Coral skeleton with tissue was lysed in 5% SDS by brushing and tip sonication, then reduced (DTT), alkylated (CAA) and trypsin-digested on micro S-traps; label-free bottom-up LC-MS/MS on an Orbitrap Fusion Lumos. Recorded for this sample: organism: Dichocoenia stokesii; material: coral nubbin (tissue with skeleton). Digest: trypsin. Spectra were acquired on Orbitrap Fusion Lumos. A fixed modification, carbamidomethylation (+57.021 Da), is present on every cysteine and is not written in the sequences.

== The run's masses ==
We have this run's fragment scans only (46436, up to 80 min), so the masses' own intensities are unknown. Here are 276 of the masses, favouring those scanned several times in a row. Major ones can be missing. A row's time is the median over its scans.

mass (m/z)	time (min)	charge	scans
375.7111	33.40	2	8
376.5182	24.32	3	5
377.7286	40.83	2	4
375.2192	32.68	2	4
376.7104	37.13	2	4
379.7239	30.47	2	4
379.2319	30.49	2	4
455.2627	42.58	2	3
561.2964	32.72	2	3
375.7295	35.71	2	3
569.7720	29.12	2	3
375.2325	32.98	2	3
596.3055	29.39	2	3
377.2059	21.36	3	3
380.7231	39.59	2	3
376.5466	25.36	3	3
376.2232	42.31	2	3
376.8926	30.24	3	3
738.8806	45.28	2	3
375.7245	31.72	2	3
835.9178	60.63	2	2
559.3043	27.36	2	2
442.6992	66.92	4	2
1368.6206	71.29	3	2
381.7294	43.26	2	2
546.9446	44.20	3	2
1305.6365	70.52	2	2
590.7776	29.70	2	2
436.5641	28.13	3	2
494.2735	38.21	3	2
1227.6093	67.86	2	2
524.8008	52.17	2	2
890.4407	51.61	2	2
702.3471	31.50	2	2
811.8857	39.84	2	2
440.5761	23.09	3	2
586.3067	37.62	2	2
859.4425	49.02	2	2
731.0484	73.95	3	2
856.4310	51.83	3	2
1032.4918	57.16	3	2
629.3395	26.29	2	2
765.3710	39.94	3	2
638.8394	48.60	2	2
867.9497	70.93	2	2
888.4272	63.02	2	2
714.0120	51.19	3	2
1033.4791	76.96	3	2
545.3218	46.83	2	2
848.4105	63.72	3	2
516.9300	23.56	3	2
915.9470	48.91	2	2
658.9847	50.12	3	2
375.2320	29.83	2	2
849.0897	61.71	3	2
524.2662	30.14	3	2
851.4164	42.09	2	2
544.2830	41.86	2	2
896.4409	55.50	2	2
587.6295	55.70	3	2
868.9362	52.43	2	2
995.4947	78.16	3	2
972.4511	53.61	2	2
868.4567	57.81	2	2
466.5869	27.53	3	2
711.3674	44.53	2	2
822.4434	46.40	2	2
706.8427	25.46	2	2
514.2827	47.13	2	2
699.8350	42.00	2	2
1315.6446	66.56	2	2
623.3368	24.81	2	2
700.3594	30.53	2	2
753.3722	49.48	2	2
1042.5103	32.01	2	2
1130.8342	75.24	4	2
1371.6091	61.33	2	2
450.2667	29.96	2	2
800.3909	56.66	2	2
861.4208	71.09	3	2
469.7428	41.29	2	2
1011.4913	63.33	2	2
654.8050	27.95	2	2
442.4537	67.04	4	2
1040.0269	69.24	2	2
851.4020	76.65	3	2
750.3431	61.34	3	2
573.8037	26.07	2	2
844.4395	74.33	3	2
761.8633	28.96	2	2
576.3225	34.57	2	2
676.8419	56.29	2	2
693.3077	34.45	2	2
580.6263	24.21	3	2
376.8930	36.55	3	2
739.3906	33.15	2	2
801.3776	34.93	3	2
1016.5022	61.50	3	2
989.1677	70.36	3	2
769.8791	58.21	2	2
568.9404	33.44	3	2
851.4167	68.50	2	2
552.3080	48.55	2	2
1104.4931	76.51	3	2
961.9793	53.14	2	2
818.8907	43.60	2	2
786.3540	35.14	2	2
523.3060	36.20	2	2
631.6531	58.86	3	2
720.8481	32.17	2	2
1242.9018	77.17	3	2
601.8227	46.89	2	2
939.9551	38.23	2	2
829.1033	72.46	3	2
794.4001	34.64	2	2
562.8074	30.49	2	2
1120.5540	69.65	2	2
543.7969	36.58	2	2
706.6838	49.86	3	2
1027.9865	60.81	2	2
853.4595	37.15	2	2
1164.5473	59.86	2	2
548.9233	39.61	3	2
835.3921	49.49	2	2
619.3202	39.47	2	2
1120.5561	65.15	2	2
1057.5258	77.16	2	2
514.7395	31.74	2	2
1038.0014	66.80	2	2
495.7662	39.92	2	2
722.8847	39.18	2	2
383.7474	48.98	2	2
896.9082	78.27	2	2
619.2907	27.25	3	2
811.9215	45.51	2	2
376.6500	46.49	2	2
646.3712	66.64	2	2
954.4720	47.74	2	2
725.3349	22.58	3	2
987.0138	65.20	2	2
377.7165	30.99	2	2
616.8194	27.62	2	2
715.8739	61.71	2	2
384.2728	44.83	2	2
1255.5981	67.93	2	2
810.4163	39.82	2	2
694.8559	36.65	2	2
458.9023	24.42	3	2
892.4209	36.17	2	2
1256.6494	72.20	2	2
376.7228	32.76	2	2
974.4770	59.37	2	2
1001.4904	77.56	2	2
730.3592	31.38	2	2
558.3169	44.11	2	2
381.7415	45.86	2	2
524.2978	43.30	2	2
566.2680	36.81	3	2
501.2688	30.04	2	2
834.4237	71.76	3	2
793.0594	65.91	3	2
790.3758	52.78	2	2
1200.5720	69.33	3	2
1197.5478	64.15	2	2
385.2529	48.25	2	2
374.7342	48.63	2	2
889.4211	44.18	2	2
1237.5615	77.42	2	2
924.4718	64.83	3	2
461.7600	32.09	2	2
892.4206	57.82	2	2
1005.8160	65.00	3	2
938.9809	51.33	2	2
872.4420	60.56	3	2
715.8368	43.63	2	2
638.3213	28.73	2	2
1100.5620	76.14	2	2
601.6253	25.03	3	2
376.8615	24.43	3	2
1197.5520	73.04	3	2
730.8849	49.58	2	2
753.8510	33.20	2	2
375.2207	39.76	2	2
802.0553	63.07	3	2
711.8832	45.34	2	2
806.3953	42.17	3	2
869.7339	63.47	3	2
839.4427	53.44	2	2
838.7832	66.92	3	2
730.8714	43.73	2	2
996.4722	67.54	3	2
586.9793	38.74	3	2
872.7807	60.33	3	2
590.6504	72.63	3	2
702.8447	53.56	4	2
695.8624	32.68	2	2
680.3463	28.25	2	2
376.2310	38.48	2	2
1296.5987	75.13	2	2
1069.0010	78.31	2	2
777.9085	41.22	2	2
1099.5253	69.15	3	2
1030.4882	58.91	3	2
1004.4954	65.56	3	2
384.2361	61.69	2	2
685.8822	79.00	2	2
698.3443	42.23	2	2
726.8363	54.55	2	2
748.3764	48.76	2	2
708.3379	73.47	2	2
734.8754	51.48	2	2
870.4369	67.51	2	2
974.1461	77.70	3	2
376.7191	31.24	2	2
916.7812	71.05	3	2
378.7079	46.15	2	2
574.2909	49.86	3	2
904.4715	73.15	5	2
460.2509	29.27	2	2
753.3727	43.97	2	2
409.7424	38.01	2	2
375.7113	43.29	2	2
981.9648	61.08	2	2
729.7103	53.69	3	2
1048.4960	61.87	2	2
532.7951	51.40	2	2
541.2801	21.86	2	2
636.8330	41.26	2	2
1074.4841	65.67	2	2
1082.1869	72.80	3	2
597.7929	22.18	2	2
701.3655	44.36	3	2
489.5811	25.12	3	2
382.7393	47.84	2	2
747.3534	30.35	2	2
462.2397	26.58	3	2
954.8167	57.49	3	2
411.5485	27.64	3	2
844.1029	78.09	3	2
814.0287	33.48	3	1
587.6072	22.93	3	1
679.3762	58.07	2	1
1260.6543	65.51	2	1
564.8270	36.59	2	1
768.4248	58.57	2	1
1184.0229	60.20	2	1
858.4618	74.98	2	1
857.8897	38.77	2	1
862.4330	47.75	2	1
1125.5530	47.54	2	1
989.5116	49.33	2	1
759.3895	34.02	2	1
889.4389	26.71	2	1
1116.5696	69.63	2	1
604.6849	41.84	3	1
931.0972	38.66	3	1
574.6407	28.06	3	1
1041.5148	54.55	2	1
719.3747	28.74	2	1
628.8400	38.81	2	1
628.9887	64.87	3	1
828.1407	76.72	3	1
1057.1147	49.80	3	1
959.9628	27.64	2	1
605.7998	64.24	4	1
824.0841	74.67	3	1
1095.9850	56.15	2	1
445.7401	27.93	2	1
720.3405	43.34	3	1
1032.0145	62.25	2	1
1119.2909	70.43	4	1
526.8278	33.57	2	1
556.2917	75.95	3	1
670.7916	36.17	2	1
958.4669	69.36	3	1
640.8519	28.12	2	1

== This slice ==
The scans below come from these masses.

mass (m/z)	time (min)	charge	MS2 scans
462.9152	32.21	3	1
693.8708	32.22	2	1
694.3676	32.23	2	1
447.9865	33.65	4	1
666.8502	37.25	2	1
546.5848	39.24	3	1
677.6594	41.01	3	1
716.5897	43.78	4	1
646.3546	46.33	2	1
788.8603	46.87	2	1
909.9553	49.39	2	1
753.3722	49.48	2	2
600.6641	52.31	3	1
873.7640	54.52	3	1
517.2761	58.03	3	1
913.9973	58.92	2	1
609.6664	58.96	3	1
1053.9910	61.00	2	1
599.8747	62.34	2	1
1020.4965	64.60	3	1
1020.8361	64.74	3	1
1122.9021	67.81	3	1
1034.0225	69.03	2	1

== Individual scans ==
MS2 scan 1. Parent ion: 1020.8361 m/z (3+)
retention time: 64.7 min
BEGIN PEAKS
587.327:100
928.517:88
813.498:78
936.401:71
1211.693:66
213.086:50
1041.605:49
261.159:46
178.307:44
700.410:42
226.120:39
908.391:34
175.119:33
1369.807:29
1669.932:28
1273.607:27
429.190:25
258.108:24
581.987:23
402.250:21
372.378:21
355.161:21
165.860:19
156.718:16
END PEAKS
Rank 1: QYHYTGWPDVGSPDSGTGLIDLIGQVQR as its M+1 isotope (confidence 0.90)
Labelled peaks: 587.33 y5, 928.52 y8, 813.50 y7, 936.40 b7, 1211.69 y11, 213.09 int PD, 1041.61 y9, 700.41 y6, 175.12 y1, 1369.81 y13, 429.19 b3, 402.25 y3

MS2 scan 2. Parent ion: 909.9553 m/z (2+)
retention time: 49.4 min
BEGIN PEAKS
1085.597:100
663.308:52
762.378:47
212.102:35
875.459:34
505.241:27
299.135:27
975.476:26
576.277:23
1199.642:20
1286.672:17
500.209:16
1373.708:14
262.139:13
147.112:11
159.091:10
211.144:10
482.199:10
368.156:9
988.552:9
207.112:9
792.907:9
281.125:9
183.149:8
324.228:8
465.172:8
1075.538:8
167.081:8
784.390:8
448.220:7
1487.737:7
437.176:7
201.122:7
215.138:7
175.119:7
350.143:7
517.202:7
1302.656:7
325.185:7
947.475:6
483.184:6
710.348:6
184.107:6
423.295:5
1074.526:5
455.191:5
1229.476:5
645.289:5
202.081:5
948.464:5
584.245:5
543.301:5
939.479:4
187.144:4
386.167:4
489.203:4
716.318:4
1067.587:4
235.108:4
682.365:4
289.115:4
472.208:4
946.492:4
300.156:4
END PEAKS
Rank 1: FSPNSSNPIIVSAGWDK (confidence 0.99)
Labelled peaks: 1085.60 y10, 663.31 y6, 762.38 y7, 212.10 int PN, 875.46 y8, 505.24 y4, 299.14 int SPN, 576.28 y5, 1199.64 y11, 1286.67 y12, 500.21 int PNSSN, 1373.71 y13, 262.14 y2, 147.11 y1, 159.09 imm W, 211.14 int PI, 988.55 y9, 207.11 a2, 792.91 y15++, 281.13 int SPN-H2O, 183.15 int PI-CO, 324.23 int PII, 784.39 y15-NH3++, 448.22 y3, 1487.74 y14, 325.19 int NPI, 184.11 int PN-CO, 423.30 int PIIV, 202.08 int NS, 543.30 y10++, 386.17 int SPNS, 1067.59 y10-H2O, 235.11 b2, 289.12 int NSS

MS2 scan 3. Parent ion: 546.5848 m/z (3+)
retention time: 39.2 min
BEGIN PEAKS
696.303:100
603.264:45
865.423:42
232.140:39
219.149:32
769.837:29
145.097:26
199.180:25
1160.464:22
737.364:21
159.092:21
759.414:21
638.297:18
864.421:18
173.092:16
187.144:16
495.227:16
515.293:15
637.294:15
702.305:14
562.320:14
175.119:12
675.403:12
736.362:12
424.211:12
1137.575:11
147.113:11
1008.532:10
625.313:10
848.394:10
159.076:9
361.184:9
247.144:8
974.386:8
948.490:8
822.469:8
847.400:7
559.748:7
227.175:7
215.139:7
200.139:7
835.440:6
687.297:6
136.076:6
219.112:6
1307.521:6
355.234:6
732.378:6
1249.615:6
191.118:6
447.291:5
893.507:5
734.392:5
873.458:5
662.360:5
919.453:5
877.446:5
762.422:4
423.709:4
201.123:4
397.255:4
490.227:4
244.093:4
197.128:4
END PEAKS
Rank 1: VFWSEMRPEEDGR (confidence 0.99)
Labelled peaks: 696.30 y11++, 603.26 y10++, 232.14 y2, 219.15 a2, 769.84 y12++, 159.09 imm W, 495.23 y8++, 702.31 y6, 175.12 y1, 247.14 b2, 559.75 y9++, 687.30 y11-H2O++

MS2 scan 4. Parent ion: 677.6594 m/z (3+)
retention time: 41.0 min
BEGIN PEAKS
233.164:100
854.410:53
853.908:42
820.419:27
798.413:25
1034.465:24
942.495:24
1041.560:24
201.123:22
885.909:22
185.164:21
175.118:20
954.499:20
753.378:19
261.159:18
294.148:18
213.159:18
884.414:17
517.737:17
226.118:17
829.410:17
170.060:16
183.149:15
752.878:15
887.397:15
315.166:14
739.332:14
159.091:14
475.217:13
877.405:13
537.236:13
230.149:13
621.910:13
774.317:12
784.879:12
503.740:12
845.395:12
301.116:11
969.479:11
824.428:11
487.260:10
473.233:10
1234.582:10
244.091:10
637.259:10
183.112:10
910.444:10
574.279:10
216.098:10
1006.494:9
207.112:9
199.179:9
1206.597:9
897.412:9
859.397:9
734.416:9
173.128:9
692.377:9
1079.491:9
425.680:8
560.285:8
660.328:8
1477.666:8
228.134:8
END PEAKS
Rank 1: FISDYRDHISFINEM[Oxidation]K (confidence 0.99)
Labelled peaks: 233.16 a2, 854.41 y14-CH4SO++ M+1, 853.91 y14-CH4SO++, 820.42 y7-CH4SO, 1034.47 b8, 885.91 y14++, 753.38 y12-CH4SO++ M+1, 261.16 b2, 294.15 y2, 884.41 y7, 517.74 b8++, 752.88 y12-CH4SO++, 877.41 y14-NH3++, 537.24 y4, 230.15 y2-CH4SO, 784.88 y12++, 473.23 y4-CH4SO, 1234.58 b10, 574.28 b9++, 897.41 b7

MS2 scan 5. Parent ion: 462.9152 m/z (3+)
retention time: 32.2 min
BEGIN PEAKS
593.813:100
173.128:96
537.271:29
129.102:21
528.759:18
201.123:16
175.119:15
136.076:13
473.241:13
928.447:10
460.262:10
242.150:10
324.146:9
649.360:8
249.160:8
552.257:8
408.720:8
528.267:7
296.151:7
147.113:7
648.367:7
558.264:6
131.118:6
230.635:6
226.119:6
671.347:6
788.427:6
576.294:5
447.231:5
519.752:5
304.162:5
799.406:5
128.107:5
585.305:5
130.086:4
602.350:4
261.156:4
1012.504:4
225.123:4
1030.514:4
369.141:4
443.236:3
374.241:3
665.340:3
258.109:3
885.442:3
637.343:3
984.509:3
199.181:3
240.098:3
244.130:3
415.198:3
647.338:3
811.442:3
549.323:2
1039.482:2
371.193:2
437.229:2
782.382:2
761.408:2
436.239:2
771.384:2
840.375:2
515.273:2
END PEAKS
Rank 1: SILQEQLDRER (confidence 0.99)
Labelled peaks: 593.81 y9++, 173.13 a2, 537.27 y8++, 528.76 y8-NH3++, 201.12 b2, 175.12 y1, 473.24 y7++, 928.45 y7-NH3, 460.26 y3, 242.15 int LQ, 408.72 y6++, 528.27 y8-H2O++, 558.26 y4-NH3, 230.64 y3++, 671.35 y5-NH3, 304.16 y2, 799.41 y6-NH3, 585.31 y9-NH3++, 443.24 y3-NH3, 258.11 int QE, 240.10 int QE-H2O, 371.19 int LQE

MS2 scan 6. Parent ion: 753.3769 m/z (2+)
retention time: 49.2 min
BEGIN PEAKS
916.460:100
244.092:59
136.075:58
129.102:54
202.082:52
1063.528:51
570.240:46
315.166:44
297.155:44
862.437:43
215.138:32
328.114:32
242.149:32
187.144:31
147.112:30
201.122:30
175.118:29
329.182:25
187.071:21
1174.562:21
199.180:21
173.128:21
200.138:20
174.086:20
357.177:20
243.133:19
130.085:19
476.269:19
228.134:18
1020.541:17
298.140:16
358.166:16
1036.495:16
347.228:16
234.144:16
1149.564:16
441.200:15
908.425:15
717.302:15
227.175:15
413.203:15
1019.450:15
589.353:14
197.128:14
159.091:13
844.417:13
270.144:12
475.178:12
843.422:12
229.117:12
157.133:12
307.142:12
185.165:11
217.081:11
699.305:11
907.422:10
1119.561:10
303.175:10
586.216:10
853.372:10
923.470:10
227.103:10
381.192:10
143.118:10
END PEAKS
Rank 1: NSLQFPDDIEISK (confidence 0.99)
Labelled peaks: 916.46 y8, 129.10 y1-H2O, 202.08 b2, 1063.53 y9, 570.24 int PDDIE, 315.17 b3, 297.16 b3-H2O, 328.11 int PDD, 147.11 y1, 329.18 int SLQ, 1174.56 y10-NH3, 174.09 a2, 130.09 y1-NH3, 476.27 y4, 298.14 b3-NH3, 347.23 y3, 234.14 y2, 589.35 y5, 475.18 int FPDD

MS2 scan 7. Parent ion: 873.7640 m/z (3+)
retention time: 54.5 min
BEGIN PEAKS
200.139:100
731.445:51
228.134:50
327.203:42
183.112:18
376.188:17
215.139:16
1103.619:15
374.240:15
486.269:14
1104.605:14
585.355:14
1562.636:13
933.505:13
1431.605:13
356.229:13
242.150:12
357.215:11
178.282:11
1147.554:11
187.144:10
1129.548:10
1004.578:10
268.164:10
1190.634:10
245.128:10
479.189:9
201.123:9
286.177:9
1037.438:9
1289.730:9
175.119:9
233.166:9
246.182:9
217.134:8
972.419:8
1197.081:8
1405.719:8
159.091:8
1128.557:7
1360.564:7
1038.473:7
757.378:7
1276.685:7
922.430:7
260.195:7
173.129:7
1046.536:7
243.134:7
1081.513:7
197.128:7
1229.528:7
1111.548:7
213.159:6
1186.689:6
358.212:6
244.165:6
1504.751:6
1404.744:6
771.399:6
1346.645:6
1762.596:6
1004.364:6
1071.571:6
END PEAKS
Rank 1: NLVMSGYSPEHDVSGISDPFIQVK (confidence 0.99)
Labelled peaks: 200.14 a2, 731.45 y6, 228.13 b2, 327.20 b3, 183.11 int IS-H2O, 1103.62 y10, 374.24 y3, 486.27 int PFIQ, 933.51 y8, 356.23 y3-H2O, 242.15 int IQ, 357.22 y3-NH3, 1190.63 y11, 245.13 int PF, 479.19 int PEHD, 201.12 int IS, 1289.73 y12, 246.18 y2, 217.13 int PF-CO, 173.13 int IS-CO, 1081.51 y20++, 213.16 int LV, 358.21 int PFI, 244.17 y4++, 1404.74 y13, 771.40 y14++

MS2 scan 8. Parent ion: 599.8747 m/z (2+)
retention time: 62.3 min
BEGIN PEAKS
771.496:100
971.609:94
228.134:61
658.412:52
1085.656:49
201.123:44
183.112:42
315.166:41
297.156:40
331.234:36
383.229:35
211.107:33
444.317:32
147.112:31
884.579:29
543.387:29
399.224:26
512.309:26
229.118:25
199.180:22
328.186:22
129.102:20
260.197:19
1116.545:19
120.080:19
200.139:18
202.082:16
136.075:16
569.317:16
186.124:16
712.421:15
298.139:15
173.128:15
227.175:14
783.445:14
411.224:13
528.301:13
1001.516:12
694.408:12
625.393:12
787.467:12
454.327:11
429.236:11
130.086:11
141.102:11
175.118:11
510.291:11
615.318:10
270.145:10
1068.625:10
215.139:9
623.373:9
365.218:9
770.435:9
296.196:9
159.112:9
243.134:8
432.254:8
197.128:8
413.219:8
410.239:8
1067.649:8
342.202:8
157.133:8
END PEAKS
Rank 1: INSLLDVLAIK (confidence 0.95)
Labelled peaks: 771.50 y7, 971.61 y9, 228.13 b2, 658.41 y6, 1085.66 y10, 201.12 int SL, 183.11 int SL-H2O, 315.17 b3, 297.16 b3-H2O, 331.23 y3, 211.11 b2-NH3, 444.32 y4, 147.11 y1, 884.58 y8, 543.39 y5, 399.22 int DVLA, 229.12 int LD, 199.18 int LL-CO, 328.19 int LDV, 129.10 y1-H2O, 260.20 y2, 200.14 a2, 202.08 int NS, 298.14 b3-NH3, 173.13 int SL-CO, 227.18 int LL, 411.22 b4-NH3, 429.24 int SLLD, 130.09 y1-NH3, 1068.63 y10-NH3, 410.24 b4-H2O, 1067.65 y10-H2O, 342.20 int LLD

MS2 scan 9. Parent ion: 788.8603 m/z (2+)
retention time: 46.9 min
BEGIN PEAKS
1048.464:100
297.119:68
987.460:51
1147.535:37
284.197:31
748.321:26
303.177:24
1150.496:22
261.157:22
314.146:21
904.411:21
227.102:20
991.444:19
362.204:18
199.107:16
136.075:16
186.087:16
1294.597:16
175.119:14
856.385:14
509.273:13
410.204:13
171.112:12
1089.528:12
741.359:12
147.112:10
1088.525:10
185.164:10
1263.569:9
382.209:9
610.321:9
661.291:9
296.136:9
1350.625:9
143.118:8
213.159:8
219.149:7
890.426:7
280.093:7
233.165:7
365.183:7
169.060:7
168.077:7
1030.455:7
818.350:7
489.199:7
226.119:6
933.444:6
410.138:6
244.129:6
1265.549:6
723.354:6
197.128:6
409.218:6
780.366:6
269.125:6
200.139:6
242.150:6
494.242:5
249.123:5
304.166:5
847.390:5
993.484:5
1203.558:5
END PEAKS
Rank 1: PEFDTPGHTFSWR (confidence 0.85)
Labelled peaks: 227.10 b2, 199.11 a2, 175.12 y1, 1089.53 y9 M+1, 1088.53 y9, 1350.63 y11, 890.43 y7, 489.20 b4, 494.24 y8++, 1203.56 y10

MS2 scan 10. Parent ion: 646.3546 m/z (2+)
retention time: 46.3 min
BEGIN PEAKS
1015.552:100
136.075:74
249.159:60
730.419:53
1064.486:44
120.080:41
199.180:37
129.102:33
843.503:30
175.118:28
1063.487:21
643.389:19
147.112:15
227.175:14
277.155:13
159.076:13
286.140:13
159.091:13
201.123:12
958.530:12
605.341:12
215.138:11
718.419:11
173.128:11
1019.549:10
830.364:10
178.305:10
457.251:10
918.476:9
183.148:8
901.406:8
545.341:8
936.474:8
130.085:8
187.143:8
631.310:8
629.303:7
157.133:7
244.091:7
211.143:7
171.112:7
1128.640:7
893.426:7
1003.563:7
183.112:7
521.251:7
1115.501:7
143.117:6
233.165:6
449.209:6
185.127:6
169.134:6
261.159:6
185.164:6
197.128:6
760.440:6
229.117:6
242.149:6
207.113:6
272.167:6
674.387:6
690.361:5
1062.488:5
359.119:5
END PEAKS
Rank 1: YLGDLSGGQILR (confidence 0.99)
Labelled peaks: 1015.55 y10, 136.08 imm Y, 249.16 a2, 730.42 y7, 199.18 int IL-CO, 843.50 y8, 175.12 y1, 643.39 y6, 227.18 int IL, 277.16 b2, 286.14 int LGD, 201.12 int LS, 958.53 y9, 173.13 int LS-CO, 631.31 b6-H2O, 171.11 int LG, 1128.64 y11, 183.11 int LS-H2O, 143.12 int LG-CO, 229.12 int DL, 242.15 int QI

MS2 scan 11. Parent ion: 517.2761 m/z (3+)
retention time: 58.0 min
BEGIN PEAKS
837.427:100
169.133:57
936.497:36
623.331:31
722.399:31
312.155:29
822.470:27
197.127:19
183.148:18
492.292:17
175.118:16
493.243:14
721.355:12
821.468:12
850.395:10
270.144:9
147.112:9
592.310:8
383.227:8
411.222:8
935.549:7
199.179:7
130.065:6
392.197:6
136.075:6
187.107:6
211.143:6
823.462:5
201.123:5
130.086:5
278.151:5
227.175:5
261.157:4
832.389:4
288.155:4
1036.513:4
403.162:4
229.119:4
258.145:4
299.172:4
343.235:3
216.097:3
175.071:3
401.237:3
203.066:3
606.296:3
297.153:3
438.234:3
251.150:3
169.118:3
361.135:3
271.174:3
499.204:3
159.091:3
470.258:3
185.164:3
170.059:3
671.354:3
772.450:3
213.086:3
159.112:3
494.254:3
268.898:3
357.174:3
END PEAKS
Rank 1: SSLLLSVEEVTNMK (confidence 0.99)
Labelled peaks: 623.33 y11-NH3++, 493.24 y4, 721.36 y6, 850.40 y7, 270.14 b3-H2O, 147.11 y1, 592.31 y5, 383.23 b4-H2O, 392.20 y3, 130.09 y1-NH3, 278.15 y2, 832.39 y7-H2O, 288.16 b3, 175.07 b2, 401.24 b4

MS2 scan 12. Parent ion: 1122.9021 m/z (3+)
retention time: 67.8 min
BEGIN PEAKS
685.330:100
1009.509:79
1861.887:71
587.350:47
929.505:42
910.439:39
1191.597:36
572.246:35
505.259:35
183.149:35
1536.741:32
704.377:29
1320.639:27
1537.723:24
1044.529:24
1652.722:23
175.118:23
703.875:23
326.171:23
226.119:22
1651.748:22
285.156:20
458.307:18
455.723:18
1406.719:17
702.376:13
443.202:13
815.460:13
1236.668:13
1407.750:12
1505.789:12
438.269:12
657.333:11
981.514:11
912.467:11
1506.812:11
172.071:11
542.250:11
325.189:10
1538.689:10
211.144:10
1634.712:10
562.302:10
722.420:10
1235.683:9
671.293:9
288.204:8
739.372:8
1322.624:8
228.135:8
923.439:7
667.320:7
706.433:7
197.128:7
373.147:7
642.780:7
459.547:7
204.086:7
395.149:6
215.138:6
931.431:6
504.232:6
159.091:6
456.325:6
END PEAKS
Rank 1: not identified

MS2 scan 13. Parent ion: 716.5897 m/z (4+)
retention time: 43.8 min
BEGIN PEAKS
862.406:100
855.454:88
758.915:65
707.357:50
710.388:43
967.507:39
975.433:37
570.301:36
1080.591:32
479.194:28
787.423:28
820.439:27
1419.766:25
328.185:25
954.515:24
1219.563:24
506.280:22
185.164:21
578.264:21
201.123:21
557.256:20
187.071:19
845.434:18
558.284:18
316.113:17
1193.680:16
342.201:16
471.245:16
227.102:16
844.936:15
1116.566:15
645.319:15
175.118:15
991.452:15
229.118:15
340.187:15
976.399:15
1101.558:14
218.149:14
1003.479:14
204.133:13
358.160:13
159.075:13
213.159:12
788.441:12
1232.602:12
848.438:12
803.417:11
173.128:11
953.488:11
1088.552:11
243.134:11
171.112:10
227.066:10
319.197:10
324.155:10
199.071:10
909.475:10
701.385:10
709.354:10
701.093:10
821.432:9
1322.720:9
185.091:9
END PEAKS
Rank 1: IGEEQSSEDAEDGPPELLFIHGGHTAK (confidence 0.99)
Labelled peaks: 758.92 y14++, 707.36 y7, 710.39 y13++, 967.51 y9, 570.30 y6, 1080.59 y10, 787.42 y15++, 820.44 y8, 1419.77 y13, 506.28 y14+++, 201.12 y2-NH3, 557.26 b5, 845.43 y16++ M+1, 316.11 int GEE, 1193.68 y11, 844.94 y16++, 340.19 int PEL, 218.15 y2, 803.42 y8-NH3, 171.11 b2, 319.20 y3, 324.16 int PPE, 701.39 y13-H2O++, 1322.72 y12

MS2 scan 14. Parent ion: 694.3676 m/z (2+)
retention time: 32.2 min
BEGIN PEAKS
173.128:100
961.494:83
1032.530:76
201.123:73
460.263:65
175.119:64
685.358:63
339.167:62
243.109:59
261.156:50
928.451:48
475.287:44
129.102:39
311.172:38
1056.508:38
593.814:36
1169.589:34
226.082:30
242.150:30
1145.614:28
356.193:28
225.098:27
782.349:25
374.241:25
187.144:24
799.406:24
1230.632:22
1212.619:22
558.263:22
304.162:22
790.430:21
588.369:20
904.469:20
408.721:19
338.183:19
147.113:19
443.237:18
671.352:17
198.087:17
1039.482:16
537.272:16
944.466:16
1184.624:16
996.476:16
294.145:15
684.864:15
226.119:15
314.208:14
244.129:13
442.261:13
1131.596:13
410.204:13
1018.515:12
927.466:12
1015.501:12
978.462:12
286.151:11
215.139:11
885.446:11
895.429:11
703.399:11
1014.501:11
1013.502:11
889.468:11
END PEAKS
Rank 1: SILQEQLDRER as its M+1 isotope (confidence 0.90)
Labelled peaks: 173.13 a2, 201.12 b2, 460.26 y3, 175.12 y1, 685.36 precursor-NH3++, 928.45 y7-NH3, 1056.51 y8-NH3, 593.81 y9++, 1169.59 y9-NH3, 242.15 int LQ, 799.41 y6-NH3, 1212.62 b10, 558.26 y4-NH3, 304.16 y2, 408.72 y6++, 443.24 y3-NH3, 671.35 y5-NH3, 537.27 y8++, 1184.62 a10, 684.86 precursor-H2O++, 314.21 b3, 442.26 b4, 927.47 b8, 286.15 y2-H2O

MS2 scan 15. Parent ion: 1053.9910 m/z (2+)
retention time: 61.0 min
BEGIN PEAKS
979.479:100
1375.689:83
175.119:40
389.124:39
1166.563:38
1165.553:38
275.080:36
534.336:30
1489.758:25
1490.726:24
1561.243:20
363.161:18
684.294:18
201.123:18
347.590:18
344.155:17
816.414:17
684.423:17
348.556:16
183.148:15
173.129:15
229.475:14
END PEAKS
Rank 1: no peptide assigned

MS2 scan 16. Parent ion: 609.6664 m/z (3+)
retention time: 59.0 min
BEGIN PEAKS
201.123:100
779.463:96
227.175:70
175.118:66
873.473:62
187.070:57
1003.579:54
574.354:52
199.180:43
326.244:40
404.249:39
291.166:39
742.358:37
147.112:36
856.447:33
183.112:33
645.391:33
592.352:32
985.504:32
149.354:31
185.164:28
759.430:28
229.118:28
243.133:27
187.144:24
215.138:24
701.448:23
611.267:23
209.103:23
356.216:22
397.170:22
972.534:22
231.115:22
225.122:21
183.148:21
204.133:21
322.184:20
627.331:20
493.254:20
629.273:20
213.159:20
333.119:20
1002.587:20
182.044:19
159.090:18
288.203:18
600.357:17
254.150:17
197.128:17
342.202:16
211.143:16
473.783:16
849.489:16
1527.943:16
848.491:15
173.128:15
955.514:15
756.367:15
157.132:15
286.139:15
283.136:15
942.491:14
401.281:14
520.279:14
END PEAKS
Rank 1: EVGEVDILVNNAGILSGK (confidence 0.99)
Labelled peaks: 201.12 a2, 873.47 y9, 574.35 y6, 326.24 int ILV, 404.25 y4, 291.17 y3, 742.36 b7, 147.11 y1, 856.45 y9-NH3, 645.39 y7, 759.43 y8, 229.12 b2, 611.27 b6-H2O, 397.17 b4-H2O, 972.53 y10, 204.13 y2, 629.27 b6, 342.20 int DIL, 955.51 y10-NH3, 286.14 b3

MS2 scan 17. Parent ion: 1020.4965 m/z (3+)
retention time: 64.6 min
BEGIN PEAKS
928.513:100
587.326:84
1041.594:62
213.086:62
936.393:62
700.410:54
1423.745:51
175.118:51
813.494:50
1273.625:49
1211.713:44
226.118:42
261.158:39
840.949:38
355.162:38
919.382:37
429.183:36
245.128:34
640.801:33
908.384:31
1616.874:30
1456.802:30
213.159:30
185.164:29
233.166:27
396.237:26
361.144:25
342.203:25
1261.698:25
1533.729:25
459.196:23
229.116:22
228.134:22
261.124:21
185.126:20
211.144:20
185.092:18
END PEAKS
Rank 1: QYHYTGWPDVGSPDSGTGLIDLIGQVQR (confidence 0.90)
Labelled peaks: 928.51 y8, 587.33 y5, 1041.59 y9, 213.09 int PD, 936.39 b7, 700.41 y6, 175.12 y1, 813.49 y7, 1211.71 y11, 919.38 b7-NH3, 429.18 b3, 1456.80 y14, 342.20 int LID, 459.20 int HYTG, 229.12 int ID, 228.13 int QV, 185.09 int SP

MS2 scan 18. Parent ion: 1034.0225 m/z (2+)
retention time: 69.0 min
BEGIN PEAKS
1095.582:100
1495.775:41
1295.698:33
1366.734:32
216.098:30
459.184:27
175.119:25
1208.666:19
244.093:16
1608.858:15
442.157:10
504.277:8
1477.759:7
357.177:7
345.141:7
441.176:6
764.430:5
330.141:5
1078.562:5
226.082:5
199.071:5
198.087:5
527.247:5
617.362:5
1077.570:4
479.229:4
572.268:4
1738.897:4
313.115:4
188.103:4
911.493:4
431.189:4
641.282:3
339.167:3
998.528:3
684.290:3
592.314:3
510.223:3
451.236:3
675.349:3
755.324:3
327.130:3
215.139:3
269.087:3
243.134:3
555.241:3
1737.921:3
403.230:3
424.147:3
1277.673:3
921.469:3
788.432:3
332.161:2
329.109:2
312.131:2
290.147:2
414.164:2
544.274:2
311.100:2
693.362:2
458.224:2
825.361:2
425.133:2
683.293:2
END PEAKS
Rank 1: NTNEIEAALPSFFQTLDR as its M+1 isotope (confidence 0.90)
Labelled peaks: 216.10 b2, 459.18 b4, 175.12 y1, 442.16 b4-NH3, 504.28 y4, 357.18 int NEI, 345.14 int TNE, 441.18 b4-H2O, 330.14 b3, 199.07 b2-NH3, 198.09 b2-H2O, 479.23 int PSFF, 572.27 b5, 313.12 b3-NH3, 188.10 a2, 431.19 a4, 339.17 int NEI-H2O, 684.29 b6-NH3, 755.32 b7-NH3, 327.13 int TNE-H2O, 555.24 b5-NH3, 403.23 y3, 332.16 int PSF, 312.13 b3-H2O, 290.15 y2, 544.27 a5, 458.22 int TNEI, 683.29 b6-H2O

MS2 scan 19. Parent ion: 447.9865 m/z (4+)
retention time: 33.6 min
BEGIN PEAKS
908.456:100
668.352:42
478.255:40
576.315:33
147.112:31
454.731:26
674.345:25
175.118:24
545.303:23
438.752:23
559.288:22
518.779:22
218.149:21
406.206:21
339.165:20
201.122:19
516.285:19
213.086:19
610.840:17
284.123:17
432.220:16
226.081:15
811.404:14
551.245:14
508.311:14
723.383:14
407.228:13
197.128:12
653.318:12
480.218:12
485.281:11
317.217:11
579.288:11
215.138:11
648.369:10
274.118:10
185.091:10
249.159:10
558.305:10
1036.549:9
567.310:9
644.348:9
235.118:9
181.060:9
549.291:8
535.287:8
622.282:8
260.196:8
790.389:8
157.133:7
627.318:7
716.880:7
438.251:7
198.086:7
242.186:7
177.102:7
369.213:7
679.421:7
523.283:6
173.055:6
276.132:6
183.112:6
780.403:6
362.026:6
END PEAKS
Rank 1: no peptide assigned

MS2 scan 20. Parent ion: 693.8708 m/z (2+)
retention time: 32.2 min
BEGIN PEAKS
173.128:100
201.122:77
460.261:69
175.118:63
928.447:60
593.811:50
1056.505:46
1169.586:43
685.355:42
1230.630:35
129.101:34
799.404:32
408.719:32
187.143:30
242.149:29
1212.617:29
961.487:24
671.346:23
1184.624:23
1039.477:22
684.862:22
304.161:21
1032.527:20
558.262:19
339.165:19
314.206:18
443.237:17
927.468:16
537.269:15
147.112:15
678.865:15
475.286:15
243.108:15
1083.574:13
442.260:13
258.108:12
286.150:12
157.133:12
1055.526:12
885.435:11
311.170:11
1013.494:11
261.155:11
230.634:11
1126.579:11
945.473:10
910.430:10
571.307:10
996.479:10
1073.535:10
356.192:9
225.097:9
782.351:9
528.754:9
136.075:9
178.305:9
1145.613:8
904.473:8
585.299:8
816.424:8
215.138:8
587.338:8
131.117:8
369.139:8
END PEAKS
The same neutral mass as scan 5, in a different charge state and at about the same time. Shared peaks include that scan's b2, y1, y2, y3, y6++, y8++ and y9++.
Rank 1: SILQEQLDRER (confidence 0.99)
Labelled peaks: 173.13 a2, 201.12 b2, 460.26 y3, 175.12 y1, 928.45 y7-NH3, 593.81 y9++, 1056.51 y8-NH3, 1169.59 y9-NH3, 685.36 precursor-NH3++, 799.40 y6-NH3, 408.72 y6++, 242.15 int LQ, 1212.62 b10, 671.35 y5-NH3, 1184.62 a10, 684.86 precursor-H2O++, 304.16 y2, 558.26 y4-NH3, 314.21 b3, 443.24 y3-NH3, 927.47 b8, 537.27 y8++, 1083.57 b9, 442.26 b4, 258.11 int QE, 286.15 y2-H2O, 1055.53 y8-H2O, 945.47 y7, 571.31 b5, 1073.54 y8, 528.75 y8-NH3++, 585.30 y9-NH3++, 816.42 y6

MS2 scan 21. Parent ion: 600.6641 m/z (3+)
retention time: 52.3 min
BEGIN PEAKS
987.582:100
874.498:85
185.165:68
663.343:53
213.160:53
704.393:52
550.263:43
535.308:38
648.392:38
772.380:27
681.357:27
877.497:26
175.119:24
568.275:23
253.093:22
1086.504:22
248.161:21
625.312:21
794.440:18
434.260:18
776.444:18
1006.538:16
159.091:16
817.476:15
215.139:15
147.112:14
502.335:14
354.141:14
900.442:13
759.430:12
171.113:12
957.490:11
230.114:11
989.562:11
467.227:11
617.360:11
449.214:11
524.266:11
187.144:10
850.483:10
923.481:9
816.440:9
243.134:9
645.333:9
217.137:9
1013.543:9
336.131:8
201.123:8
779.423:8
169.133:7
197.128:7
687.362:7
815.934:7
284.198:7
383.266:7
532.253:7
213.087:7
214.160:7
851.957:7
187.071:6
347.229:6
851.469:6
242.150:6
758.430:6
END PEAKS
Rank 1: DHTITLLETQLTSVTK (confidence 0.99)
Labelled peaks: 663.34 b6-H2O, 550.26 b5-H2O, 535.31 y5, 648.39 y6, 681.36 b6, 877.50 y8, 568.28 b5, 253.09 b2, 248.16 y2, 794.44 b7, 434.26 y4, 776.44 y7, 1006.54 y9, 147.11 y1, 354.14 b3, 759.43 y7-NH3, 467.23 b4, 449.21 b4-H2O, 923.48 b8, 336.13 b3-H2O, 347.23 y3
Further peaks fit a co-eluting peptide: IGEQFTAMFR [z=2] - 171.11 b2, 175.12 y1, 524.27 y4, 625.31 y5, 772.38 y6, 900.44 y7, 1086.50 y9

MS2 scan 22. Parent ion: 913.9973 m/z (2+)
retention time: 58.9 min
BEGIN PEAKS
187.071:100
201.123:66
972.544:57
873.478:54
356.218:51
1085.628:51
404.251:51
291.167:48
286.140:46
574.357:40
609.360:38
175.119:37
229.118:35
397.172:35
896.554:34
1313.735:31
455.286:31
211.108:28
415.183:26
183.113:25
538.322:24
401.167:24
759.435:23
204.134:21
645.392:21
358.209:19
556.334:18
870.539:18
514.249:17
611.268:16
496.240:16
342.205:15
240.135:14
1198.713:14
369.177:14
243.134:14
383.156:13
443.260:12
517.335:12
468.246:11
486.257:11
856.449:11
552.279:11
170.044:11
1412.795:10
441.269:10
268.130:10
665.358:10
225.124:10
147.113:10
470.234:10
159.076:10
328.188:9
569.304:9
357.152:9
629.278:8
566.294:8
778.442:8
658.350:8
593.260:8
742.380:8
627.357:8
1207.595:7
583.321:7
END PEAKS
Same neutral mass as scan 16, at another charge and at about the same time. Shared peaks include that scan's y2, y3, y4, y6, y7, y8, y9 and y10.
Rank 1: EVGEVDILVNNAGILSGK (confidence 0.99)
Labelled peaks: 187.07 int GE, 201.12 a2, 972.54 y10, 873.48 y9, 1085.63 y11, 404.25 y4, 291.17 y3, 286.14 b3, 574.36 y6, 229.12 b2, 397.17 b4-H2O, 1313.74 y13, 211.11 b2-H2O, 415.18 b4, 401.17 int GEVD, 759.44 y8, 204.13 y2, 645.39 y7, 514.25 b5, 611.27 b6-H2O, 496.24 b5-H2O, 1198.71 y12, 517.34 y5, 486.26 a5, 856.45 y9-NH3, 1412.80 y14, 441.27 int VDIL, 268.13 b3-H2O, 147.11 y1, 159.08 int GE-CO, 328.19 int VDI, 357.15 int NNAG, 629.28 b6

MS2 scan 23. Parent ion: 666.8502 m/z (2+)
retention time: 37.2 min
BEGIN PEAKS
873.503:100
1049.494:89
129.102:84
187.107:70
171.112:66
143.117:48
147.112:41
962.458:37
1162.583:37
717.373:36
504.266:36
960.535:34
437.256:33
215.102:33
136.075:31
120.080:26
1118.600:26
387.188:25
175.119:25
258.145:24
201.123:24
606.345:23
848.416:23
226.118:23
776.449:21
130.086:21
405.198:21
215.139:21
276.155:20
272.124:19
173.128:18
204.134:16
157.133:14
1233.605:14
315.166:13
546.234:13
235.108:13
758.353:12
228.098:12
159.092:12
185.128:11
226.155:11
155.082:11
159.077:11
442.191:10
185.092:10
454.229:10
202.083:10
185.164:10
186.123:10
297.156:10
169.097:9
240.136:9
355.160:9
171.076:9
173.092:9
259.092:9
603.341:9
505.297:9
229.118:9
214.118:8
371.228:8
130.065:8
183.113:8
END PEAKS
Rank 1: VALSNMNVVEEK (confidence 0.90)
Labelled peaks: 1049.49 y9, 129.10 y1-H2O, 171.11 b2, 143.12 a2, 147.11 y1, 962.46 y8, 1162.58 y10, 717.37 y6, 504.27 y4, 387.19 y3-H2O, 258.15 y2-H2O, 848.42 y7, 130.09 y1-NH3, 405.20 y3, 276.16 y2, 1233.61 y11, 315.17 int LSN, 297.16 int LSN-H2O, 371.23 b4

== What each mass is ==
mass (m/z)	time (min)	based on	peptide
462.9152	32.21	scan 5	SILQEQLDRER
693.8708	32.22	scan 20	SILQEQLDRER
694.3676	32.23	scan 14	SILQEQLDRER as its M+1 isotope
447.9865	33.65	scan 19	unlabelled
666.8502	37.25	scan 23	VALSNMNVVEEK
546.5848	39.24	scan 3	VFWSEMRPEEDGR
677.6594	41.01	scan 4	FISDYRDHISFINEM[Oxidation]K
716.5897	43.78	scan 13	IGEEQSSEDAEDGPPELLFIHGGHTAK
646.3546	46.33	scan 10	YLGDLSGGQILR
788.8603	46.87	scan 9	PEFDTPGHTFSWR
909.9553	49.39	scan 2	FSPNSSNPIIVSAGWDK
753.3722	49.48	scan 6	NSLQFPDDIEISK
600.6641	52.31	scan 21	DHTITLLETQLTSVTK
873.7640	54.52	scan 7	NLVMSGYSPEHDVSGISDPFIQVK
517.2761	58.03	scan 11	SSLLLSVEEVTNMK
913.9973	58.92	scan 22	EVGEVDILVNNAGILSGK
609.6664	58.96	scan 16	EVGEVDILVNNAGILSGK
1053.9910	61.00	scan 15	unlabelled
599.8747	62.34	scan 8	INSLLDVLAIK
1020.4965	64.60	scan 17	QYHYTGWPDVGSPDSGTGLIDLIGQVQR
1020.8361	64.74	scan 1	QYHYTGWPDVGSPDSGTGLIDLIGQVQR as its M+1 isotope
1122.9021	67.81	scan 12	unlabelled
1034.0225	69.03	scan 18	NTNEIEAALPSFFQTLDR as its M+1 isotope